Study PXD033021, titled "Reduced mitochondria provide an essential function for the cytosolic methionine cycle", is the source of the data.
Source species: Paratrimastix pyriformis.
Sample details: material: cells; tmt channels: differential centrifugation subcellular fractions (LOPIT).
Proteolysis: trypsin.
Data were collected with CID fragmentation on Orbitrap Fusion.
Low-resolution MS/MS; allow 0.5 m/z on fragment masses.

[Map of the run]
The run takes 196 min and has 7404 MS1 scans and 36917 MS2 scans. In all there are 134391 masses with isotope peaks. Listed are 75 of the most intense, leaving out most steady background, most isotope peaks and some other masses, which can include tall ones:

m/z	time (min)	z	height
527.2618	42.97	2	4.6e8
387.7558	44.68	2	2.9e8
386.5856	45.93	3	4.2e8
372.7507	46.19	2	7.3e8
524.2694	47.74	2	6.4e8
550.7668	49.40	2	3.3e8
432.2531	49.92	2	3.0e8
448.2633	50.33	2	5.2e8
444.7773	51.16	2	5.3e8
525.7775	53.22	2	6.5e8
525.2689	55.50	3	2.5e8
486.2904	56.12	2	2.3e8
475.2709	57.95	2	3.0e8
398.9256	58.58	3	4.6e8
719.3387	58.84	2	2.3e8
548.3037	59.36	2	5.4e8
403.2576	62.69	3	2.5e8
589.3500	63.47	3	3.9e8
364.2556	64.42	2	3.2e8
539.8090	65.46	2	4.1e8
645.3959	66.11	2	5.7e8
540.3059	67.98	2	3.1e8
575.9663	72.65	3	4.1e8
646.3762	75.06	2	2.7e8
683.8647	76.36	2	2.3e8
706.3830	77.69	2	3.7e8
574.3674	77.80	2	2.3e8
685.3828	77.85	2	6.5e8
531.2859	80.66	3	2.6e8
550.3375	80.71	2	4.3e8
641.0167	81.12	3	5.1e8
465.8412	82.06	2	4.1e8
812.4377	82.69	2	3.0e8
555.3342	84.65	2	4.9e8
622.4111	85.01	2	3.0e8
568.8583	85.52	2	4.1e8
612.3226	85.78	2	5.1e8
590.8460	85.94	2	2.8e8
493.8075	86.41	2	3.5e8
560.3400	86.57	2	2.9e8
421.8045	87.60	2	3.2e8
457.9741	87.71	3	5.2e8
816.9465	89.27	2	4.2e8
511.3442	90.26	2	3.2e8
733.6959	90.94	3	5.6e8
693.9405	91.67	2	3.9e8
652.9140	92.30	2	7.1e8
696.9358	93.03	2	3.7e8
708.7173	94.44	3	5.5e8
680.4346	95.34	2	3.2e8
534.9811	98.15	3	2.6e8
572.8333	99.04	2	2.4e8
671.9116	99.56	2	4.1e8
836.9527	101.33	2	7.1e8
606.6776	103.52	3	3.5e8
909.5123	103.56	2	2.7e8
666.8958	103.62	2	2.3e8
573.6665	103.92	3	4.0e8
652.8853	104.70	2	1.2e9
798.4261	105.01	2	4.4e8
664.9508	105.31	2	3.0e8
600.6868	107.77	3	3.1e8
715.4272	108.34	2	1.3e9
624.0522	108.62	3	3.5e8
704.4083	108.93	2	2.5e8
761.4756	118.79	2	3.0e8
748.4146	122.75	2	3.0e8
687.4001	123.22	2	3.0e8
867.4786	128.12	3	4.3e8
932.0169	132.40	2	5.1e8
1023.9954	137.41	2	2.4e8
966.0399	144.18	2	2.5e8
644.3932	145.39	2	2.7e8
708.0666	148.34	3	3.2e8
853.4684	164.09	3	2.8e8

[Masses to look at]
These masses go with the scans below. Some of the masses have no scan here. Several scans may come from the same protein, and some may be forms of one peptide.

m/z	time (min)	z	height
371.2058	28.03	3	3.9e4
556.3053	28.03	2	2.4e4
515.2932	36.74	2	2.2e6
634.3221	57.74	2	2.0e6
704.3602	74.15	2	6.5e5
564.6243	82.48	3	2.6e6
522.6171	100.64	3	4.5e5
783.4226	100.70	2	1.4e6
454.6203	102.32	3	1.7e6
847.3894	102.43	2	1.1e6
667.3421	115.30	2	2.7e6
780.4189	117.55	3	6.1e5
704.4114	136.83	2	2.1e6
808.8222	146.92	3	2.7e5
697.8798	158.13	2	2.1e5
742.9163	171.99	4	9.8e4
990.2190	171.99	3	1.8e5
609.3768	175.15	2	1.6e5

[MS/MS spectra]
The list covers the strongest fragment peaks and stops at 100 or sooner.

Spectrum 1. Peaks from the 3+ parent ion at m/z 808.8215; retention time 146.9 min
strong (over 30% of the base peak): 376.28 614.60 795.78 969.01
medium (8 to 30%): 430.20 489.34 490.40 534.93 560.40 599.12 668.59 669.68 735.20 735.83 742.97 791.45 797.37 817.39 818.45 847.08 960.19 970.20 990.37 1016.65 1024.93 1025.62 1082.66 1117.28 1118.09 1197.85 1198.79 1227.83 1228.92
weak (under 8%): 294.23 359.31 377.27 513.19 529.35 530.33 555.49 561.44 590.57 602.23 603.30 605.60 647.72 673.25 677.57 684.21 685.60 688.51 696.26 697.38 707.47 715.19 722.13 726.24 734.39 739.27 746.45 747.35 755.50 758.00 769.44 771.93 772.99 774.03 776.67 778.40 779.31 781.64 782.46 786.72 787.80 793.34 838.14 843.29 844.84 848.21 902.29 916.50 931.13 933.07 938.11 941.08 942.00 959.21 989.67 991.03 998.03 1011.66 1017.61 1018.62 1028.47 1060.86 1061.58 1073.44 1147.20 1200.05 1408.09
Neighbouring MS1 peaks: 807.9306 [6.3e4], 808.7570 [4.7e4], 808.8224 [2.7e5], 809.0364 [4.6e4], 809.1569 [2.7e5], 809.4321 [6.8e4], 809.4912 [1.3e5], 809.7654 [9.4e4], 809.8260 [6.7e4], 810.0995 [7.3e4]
Proposed sequence: (tmt)-LLVLTGANGEPLTVEQALK(tmt) [0.99]
Assigned peaks:
969.01 b17(2+)
795.78 b14-18(2+)
614.60 y9(2+)
376.28 y1
489.34 y2
1197.85 b10
1198.79 b10 13C
1227.83 y9
817.39 y5
1024.93 b18(2+)
668.59 b4
560.40 y3
534.93 b9(2+)
1228.92 y9 13C
490.40 y2 13C
916.50 y6
688.51 y4
707.47 y11(2+)
769.44 b5
555.49 b3
377.27 y1 13C
561.44 y3 13C
1011.66 b8

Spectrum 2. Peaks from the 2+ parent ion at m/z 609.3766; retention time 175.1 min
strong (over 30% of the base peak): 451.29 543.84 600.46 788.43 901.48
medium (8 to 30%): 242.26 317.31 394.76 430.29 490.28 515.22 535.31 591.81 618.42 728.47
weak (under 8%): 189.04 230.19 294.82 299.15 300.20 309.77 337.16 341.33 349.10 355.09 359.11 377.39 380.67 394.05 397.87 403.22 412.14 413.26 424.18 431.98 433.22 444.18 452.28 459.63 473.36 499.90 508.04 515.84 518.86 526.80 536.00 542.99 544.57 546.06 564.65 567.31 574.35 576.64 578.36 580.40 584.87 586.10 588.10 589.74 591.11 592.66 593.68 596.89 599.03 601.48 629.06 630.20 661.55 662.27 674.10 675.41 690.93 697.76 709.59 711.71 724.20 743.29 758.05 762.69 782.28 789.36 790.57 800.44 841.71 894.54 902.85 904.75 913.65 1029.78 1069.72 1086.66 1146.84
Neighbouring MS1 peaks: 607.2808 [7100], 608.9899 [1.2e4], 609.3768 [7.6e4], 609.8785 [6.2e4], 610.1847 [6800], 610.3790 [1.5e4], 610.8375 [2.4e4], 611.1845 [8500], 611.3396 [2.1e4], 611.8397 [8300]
Proposed sequence: (tmt)-FIQGLLQGL [0.99]
Assigned peaks:
788.43 b5
901.48 b6
430.29 y4
317.31 y3
490.28 b2
728.47 y7
618.42 b3
1086.66 b8
299.15 y3-18
675.41 b4
789.36 b5 13C
1029.78 b7

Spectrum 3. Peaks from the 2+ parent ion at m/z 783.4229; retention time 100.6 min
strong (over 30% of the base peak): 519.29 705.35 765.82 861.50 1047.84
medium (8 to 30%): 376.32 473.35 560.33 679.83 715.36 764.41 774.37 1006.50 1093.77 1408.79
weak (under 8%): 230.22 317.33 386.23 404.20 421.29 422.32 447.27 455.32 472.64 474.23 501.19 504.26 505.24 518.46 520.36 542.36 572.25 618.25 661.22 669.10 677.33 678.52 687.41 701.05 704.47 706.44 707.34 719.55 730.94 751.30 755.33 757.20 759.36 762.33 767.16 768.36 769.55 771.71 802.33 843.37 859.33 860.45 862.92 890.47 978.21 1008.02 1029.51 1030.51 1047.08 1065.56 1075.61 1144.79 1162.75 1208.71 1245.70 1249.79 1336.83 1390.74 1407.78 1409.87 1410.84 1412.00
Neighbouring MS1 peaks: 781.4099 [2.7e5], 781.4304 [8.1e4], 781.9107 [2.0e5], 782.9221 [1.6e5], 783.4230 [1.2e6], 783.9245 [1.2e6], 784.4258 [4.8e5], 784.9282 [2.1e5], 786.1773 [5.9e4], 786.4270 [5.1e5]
Proposed sequence: (tmt)-SSDWPGFSPK(tmt) [0.99]
Assigned peaks:
519.29 b3
1047.84 y7
861.50 y6
705.35 b4
473.35 y2
560.33 y3
1006.50 b7
764.41 y5
376.32 y1
677.33 a4
520.36 b3 13C
707.34 y4
1029.51 y7-18
859.33 b6
1075.61 b8-18
1162.75 y8
501.19 b3-18
404.20 b2
422.32 y6-18(2+)
317.33 b1
706.44 b4 13C
1249.79 y9
860.45 b6 13C
474.23 y2 13C

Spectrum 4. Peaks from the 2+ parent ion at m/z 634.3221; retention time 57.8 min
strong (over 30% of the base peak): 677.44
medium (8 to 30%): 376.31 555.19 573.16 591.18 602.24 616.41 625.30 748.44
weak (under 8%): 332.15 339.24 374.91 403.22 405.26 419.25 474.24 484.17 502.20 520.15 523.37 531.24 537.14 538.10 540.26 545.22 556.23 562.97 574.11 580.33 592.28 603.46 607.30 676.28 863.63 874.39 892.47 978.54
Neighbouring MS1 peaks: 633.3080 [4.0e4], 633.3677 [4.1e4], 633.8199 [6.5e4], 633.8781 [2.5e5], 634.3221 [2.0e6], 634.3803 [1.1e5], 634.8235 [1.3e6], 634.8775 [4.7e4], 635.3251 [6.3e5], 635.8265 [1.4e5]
Proposed sequence: TSTDDAPGFK(tmt) [0.99]
Assigned peaks:
677.44 y4
591.18 b6
573.16 b6-18
625.30 precursor-18(2+)
376.31 y1
748.44 y5
540.26 y8(2+)
520.15 b5
502.20 b5-18
892.47 b9
580.33 y3
863.63 y6
523.37 y2
978.54 y7
874.39 b9-18
592.28 b6 13C
574.11 b6-18 13C

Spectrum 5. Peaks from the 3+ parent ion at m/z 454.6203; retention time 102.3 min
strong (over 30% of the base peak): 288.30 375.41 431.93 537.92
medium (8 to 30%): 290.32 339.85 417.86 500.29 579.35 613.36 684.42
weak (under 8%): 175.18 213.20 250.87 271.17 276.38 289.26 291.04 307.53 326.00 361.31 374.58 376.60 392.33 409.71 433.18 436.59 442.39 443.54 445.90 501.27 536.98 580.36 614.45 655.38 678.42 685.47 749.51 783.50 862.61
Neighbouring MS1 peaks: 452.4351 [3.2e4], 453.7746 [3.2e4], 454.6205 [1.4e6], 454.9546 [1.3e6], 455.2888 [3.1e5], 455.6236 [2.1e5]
Proposed sequence: (tmt)-VLHVAIPDLR [0.99]
Assigned peaks:
537.92 b8(2+)
288.30 y2
375.41 b5(2+)
431.93 b6(2+)
339.85 b4(2+)
500.29 y4
290.32 b3(2+)
684.42 y6
579.35 b3
613.36 y5
442.39 b2
685.47 y6 13C
501.27 y4 13C
580.36 b3 13C
783.50 y7
749.51 b5
392.33 y7(2+)
250.87 y4(2+)
862.61 b6
614.45 y5 13C
443.54 b2 13C

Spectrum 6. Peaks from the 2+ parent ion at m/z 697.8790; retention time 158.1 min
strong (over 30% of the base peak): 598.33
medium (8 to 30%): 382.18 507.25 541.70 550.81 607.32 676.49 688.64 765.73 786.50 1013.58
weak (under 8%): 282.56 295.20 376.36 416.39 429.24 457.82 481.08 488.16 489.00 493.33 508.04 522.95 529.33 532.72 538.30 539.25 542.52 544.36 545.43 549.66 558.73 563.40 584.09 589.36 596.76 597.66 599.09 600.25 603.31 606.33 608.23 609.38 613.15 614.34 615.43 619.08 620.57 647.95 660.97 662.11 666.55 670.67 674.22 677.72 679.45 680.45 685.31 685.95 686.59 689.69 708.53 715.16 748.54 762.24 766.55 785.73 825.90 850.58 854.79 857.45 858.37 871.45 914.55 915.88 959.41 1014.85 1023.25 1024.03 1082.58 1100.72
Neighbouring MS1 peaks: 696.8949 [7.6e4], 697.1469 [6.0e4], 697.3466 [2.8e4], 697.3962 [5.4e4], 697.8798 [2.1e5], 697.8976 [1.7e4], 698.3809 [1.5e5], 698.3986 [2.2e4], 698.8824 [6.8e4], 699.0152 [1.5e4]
Proposed sequence: (tmt)-ADIWAAGVSLY [0.99]
Assigned peaks:
1013.58 b8
382.18 y3
786.50 b5
688.64 precursor-18(2+)
1082.58 b9-18
857.45 b6
609.38 y6
1100.72 b9
680.45 y7
538.30 y5
914.55 b7
295.20 y2
858.37 b6 13C
539.25 y5 13C

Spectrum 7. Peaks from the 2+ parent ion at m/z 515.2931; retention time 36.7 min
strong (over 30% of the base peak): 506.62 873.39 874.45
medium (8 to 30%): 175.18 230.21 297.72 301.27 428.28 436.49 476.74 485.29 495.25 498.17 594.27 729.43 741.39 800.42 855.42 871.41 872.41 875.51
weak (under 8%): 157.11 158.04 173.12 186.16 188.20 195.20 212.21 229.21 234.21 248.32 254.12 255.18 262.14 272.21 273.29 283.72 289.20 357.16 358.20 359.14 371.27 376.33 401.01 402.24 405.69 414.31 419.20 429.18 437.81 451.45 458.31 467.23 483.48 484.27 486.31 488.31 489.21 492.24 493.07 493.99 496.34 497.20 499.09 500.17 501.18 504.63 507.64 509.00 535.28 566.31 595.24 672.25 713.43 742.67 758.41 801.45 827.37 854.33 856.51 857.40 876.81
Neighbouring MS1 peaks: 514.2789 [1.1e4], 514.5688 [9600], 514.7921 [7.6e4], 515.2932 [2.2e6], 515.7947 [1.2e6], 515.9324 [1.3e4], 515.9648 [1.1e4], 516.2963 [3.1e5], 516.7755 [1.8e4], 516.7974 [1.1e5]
Proposed sequence: (tmt)-AGHVFNR [0.99]
Assigned peaks:
506.62 precursor-18(2+)
495.25 b3
855.42 b6
594.27 b4
729.43 y6
428.28 b6(2+)
741.39 b5
297.72 b4(2+)
175.18 y1
301.27 b1
358.20 b2
535.28 y4
856.51 b6 13C
566.31 a4
672.25 y5
467.23 a3
595.24 b4 13C
289.20 y2
713.43 a5
496.34 b3 13C
157.11 y1-18

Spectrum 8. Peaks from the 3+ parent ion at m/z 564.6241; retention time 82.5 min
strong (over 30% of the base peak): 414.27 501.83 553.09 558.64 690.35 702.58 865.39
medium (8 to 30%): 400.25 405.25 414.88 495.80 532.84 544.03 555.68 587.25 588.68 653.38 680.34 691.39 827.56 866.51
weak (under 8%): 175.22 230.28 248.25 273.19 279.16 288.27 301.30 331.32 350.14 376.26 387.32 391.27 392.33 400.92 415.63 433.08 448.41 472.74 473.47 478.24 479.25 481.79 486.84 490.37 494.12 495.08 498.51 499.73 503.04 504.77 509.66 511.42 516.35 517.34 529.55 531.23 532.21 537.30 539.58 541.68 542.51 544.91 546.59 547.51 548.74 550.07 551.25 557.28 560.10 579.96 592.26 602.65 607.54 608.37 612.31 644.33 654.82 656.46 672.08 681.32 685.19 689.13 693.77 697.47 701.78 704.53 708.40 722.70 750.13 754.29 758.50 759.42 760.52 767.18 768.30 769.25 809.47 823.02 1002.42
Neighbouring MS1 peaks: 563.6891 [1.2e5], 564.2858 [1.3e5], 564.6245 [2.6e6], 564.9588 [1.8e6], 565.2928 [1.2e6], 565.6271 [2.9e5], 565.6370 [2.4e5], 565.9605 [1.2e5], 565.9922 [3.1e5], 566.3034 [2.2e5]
Proposed sequence: (tmt)-TFPDHYDAEVIR [0.99]
Assigned peaks:
558.64 precursor-18(3+)
702.58 y6 or b10(2+)
414.27 b5(2+)
690.35 b4
865.39 y7
553.09 b7(2+)
501.83 y8(2+)
587.25 y5
495.80 b6(2+)
653.38 b9(2+)
827.56 b5
588.68 b8(2+)
866.51 y7 13C
691.39 b4 13C
516.35 y4
478.24 b2
387.32 y3
809.47 b5-18
759.42 b11(2+)
175.22 y1
479.25 b2 13C
517.34 y4 13C

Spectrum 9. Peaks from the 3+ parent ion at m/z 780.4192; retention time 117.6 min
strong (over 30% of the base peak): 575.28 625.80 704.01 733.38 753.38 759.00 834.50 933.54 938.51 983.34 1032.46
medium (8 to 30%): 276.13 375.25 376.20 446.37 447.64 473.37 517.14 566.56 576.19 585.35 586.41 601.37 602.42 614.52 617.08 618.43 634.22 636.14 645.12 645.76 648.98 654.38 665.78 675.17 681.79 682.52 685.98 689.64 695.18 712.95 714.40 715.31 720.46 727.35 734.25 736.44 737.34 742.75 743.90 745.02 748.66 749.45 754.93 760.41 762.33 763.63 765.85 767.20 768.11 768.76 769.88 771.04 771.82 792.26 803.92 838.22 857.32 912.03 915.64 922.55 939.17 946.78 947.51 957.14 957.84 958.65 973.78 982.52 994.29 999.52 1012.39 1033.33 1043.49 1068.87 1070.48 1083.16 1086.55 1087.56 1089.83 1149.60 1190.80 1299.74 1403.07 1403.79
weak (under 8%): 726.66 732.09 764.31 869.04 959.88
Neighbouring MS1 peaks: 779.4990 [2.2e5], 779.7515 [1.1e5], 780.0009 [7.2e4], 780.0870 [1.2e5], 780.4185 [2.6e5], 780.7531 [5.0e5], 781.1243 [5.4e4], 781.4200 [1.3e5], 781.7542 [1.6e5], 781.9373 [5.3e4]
Proposed sequence: (tmt)-IGSFSAGSNVTGVVTDTAAVTR [0.99]
Assigned peaks:
704.01 b13(2+)
1032.46 y10 or b20(2+)
753.38 b14(2+)
575.28 b10(2+)
834.50 y8
938.51 b18-18(2+)
983.34 b19(2+)
733.38 y7
933.54 y9
625.80 b11(2+)
276.13 y2
803.92 b15(2+)
912.03 b17(2+)
446.37 y4
375.25 y3
1149.60 b10
654.38 b12(2+)
947.51 b18(2+)
618.43 y6
734.25 y7 13C
601.37 y6-17
1083.16 b21(2+)
1403.79 y14

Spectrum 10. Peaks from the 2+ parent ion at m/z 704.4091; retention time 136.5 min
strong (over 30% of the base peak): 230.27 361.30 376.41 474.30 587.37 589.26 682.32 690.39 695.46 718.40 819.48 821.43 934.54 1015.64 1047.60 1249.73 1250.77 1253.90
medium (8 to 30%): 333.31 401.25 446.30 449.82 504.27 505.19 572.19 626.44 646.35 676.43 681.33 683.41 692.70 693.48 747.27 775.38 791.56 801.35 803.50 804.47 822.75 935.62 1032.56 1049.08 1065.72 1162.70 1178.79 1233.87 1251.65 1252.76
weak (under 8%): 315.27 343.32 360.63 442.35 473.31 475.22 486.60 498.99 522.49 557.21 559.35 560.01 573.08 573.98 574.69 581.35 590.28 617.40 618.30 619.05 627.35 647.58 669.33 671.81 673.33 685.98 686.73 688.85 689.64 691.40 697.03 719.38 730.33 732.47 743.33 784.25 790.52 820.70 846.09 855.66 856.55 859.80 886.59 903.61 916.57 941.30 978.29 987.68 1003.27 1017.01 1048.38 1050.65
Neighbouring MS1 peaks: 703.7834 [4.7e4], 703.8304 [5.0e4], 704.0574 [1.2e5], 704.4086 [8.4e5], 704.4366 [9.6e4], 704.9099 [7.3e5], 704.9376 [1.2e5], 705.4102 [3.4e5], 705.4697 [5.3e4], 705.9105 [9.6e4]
Proposed sequence: (tmt)-MLLMTPVFAR [0.99]
Assigned peaks:
1047.60 y9
934.54 y8
587.37 b3
819.48 b5
821.43 y7
474.30 b2
361.30 b1
695.46 precursor-18(2+)
690.39 y6
1015.64 b7
589.26 y5
718.40 b4
333.31 a1
1162.70 b8
804.47 y7-17
446.30 a2
803.50 y7-18
935.62 y8 13C
559.35 a3
719.38 b4 13C
590.28 y5 13C
691.40 y6 13C
673.33 y6-17

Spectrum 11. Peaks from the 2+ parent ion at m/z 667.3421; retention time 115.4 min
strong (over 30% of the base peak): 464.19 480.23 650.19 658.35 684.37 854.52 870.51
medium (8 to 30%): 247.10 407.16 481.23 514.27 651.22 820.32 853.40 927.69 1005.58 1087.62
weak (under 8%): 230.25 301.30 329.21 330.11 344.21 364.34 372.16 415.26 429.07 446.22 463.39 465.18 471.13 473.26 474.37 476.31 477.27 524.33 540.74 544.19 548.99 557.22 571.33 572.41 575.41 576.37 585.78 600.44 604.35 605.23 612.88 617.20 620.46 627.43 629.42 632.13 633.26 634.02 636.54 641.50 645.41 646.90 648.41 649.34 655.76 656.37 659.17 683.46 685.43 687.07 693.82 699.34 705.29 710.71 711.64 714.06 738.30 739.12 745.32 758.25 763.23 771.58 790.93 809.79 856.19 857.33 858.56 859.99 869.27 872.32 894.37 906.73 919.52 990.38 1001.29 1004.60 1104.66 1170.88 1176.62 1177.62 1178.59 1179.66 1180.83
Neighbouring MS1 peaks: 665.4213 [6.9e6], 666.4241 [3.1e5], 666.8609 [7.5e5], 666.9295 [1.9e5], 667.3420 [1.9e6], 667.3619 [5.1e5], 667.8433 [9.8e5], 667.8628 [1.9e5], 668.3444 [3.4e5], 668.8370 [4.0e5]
Proposed sequence: unknown

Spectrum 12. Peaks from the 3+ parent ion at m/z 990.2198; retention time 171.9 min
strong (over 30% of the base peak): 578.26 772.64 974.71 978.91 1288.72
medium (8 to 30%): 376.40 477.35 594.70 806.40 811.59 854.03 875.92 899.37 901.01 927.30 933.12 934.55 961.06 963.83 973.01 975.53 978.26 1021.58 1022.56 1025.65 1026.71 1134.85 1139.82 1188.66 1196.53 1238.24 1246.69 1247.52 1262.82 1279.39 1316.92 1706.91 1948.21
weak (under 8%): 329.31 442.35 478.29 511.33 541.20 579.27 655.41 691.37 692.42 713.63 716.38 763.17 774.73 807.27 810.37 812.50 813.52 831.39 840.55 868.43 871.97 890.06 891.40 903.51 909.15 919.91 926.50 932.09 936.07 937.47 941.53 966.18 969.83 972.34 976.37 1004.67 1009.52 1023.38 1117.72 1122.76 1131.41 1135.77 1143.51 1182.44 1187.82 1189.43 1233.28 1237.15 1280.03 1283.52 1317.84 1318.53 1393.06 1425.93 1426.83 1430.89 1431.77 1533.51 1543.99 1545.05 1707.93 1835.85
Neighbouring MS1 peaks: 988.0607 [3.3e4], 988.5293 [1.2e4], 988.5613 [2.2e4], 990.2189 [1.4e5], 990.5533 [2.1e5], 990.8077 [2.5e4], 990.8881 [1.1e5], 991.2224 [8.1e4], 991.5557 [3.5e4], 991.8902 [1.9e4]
Proposed sequence: (tmt)-VLVNGVDVYQNLYQLSQDITTK(tmt) [0.99]
Assigned peaks:
772.64 b12(2+)
974.71 b15(2+)
578.26 y3
1021.58 y7
1196.53 b19(2+)
1025.65 b8
934.55 y6
376.40 y1
806.40 y5
1188.66 b9
854.03 b13(2+)
477.35 y2
973.01 y14(2+)
1134.85 y8
1246.69 b20(2+)
811.59 b6
1139.82 b18(2+)
1026.71 b8 13C
1022.56 y7 13C
1706.91 b13
1262.82 y9
1948.21 b15
926.50 b7
1707.93 b13 13C
579.27 y3 13C
1117.72 y8-17
1430.89 b11
1135.77 y8 13C
329.31 b1
1426.83 y10 13C
691.37 y4
655.41 b4
1425.93 y10
807.27 y5 13C
812.50 b6 13C
478.29 y2 13C
1543.99 b12
511.33 y7(2+)
442.35 b2
1431.77 b11 13C
909.15 b14-18(2+)

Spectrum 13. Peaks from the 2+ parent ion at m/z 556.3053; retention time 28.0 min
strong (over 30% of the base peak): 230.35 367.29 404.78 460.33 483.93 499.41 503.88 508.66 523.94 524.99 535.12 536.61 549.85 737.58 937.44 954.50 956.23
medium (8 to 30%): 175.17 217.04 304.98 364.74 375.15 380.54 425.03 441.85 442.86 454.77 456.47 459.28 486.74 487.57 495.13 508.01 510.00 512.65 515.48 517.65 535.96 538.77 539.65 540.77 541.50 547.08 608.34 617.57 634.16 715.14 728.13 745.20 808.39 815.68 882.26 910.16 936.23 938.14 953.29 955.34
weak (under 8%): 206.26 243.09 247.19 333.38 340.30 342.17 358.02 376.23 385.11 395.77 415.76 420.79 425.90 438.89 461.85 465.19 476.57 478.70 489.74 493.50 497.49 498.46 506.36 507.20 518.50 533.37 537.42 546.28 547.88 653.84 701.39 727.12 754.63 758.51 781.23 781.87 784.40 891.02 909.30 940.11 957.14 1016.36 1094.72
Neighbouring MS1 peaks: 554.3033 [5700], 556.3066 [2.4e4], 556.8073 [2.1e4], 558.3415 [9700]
Proposed sequence: (tmt)-HQIEAER [0.98]
Assigned peaks:
937.44 b6
737.58 b4
503.88 y4
404.78 b5(2+)
367.29 b1
375.15 y3
608.34 b3
745.20 y6
495.13 b2
808.39 b5
175.17 y1
547.08 precursor-18(2+)
376.23 y3 13C

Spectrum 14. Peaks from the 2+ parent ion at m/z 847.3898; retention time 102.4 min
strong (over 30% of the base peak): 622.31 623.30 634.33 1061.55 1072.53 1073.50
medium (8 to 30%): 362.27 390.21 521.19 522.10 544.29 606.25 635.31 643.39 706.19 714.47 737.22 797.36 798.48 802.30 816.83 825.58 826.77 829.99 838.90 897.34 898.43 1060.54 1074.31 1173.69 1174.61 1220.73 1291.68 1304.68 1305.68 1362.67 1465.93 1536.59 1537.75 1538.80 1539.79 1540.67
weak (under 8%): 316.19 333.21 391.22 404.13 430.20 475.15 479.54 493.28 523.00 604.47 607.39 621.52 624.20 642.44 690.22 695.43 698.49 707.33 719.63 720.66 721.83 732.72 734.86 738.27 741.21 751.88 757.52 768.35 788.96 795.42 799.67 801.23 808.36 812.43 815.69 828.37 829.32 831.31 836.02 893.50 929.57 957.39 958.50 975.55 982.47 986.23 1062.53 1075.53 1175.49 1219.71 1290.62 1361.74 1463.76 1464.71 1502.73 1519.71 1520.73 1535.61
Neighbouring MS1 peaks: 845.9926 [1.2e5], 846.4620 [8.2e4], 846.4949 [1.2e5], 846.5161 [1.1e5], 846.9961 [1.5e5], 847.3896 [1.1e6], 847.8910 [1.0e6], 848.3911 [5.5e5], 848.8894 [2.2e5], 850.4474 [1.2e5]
Proposed sequence: (tmt)-C(cam)MLYC(cam)DFAATGR [0.99]
Assigned peaks:
622.31 y6
1072.53 b6
634.33 b3
797.36 b4
390.21 b1
1060.54 y9
521.19 b2
635.31 b3 13C
897.34 y8
1304.68 y11
606.25 a3
362.27 a1
522.10 b2 13C
737.22 y7
391.22 b1 13C
1290.62 b8
957.39 b5
493.28 a2
738.27 y7 13C
1519.71 b11
1520.73 b11 13C
316.19 y3-17
475.15 y5
404.13 y4
333.21 y3

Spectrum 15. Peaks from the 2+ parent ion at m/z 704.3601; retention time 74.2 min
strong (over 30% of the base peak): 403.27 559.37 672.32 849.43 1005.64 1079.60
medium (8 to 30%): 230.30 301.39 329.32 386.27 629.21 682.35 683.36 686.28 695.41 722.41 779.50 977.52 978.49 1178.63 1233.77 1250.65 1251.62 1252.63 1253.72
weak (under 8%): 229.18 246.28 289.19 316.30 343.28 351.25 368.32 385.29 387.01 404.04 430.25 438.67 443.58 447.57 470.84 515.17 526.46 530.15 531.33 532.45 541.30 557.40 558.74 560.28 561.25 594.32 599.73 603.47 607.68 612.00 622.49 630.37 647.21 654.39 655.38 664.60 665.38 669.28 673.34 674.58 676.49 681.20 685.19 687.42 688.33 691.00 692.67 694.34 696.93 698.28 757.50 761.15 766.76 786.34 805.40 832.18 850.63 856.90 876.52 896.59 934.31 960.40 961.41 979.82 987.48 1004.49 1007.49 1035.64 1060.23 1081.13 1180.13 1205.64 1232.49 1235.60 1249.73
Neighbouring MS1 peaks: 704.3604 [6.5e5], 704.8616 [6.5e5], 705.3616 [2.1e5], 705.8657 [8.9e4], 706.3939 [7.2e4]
Proposed sequence: (tmt)-VTEYGPEPMR [0.99]
Assigned peaks:
1005.64 b7
403.27 y3
1079.60 y9
849.43 y7
559.37 b3
386.27 y3-17
779.50 b5
686.28 y6
722.41 b4
978.49 y8
329.32 b1
1233.77 b9
695.41 precursor-18(2+)
977.52 a7
301.39 a1
629.21 y5
430.25 b2
876.52 b6
541.30 b3-18
669.28 y6-17
1205.64 a9
987.48 b7-18
687.42 y6 13C
289.19 y2-17
385.29 y3-18
630.37 y5 13C
961.41 y8-17
560.28 b3 13C

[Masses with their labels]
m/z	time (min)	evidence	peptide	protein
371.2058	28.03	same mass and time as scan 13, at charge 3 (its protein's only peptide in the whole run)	(tmt)-HQIEAER	Adenylate kinase 7 (A0ABQ8UMS1) (rests on one peptide)
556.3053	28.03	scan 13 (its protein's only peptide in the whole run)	(tmt)-HQIEAER	Adenylate kinase 7 (A0ABQ8UMS1) (rests on one peptide)
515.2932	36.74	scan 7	(tmt)-AGHVFNR	Cysteine desulfurase (A0ABQ8UIG4)
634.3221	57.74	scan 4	TSTDDAPGFK(tmt)	Protein transport protein Sec61 subunit beta (A0ABQ8UJI8)
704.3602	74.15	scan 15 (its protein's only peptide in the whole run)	(tmt)-VTEYGPEPMR	Importin subunit alpha-1a (A0ABQ8UVE2) (rests on one peptide)
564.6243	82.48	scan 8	(tmt)-TFPDHYDAEVIR	CAMK protein kinase (A0ABQ8UIU9)
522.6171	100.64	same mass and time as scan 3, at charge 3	(tmt)-SSDWPGFSPK(tmt)	Cation-transporting ATPase (A0ABQ8UPB3)
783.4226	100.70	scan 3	(tmt)-SSDWPGFSPK(tmt)	Cation-transporting ATPase (A0ABQ8UPB3)
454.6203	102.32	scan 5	(tmt)-VLHVAIPDLR	Uncharacterized protein (A0ABQ8UHT7)
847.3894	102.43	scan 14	(tmt)-C(cam)MLYC(cam)DFAATGR	Cysteine desulfurase (A0ABQ8UIG4)
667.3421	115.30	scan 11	unassigned	-
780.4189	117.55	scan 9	(tmt)-IGSFSAGSNVTGVVTDTAAVTR	Cysteine desulfurase (A0ABQ8UIG4)
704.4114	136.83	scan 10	(tmt)-MLLMTPVFAR	Cation-transporting ATPase (A0ABQ8UPB3)
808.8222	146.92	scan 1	(tmt)-LLVLTGANGEPLTVEQALK(tmt)	Uncharacterized protein (A0ABQ8UHT7)
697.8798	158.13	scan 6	(tmt)-ADIWAAGVSLY	CAMK protein kinase (A0ABQ8UIU9)
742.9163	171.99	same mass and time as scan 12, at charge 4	(tmt)-VLVNGVDVYQNLYQLSQDITTK(tmt)	Uncharacterized protein (A0ABQ8UHT7)
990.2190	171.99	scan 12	(tmt)-VLVNGVDVYQNLYQLSQDITTK(tmt)	Uncharacterized protein (A0ABQ8UHT7)
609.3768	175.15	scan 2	(tmt)-FIQGLLQGL	Uncharacterized protein (A0ABQ8UHT7)

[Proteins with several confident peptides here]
- Scans 1, 2, 5 and 12: 4 peptides of Uncharacterized protein (PAPYR_5319, A0ABQ8UHT7). These scans cover residues 32-40, 265-286, 462-471 and 867-885 of its 887 residues.
- Scans 3 and 10: 2 peptides of Cation-transporting ATPase (PAPYR_2461, A0ABQ8UPB3). These scans cover residues 936-945 and 991-1000 of its 1042 residues.
- Scans 6 and 8: 2 peptides of CAMK protein kinase (PAPYR_6893, A0ABQ8UIU9). These scans cover residues 1346-1357 and 1491-1501 of its 1679 residues.
- Scans 7, 9 and 14: 3 peptides of Cysteine desulfurase (PAPYR_6160, A0ABQ8UIG4). These scans cover residues 29-40, 206-227 and 374-380 of its 590 residues.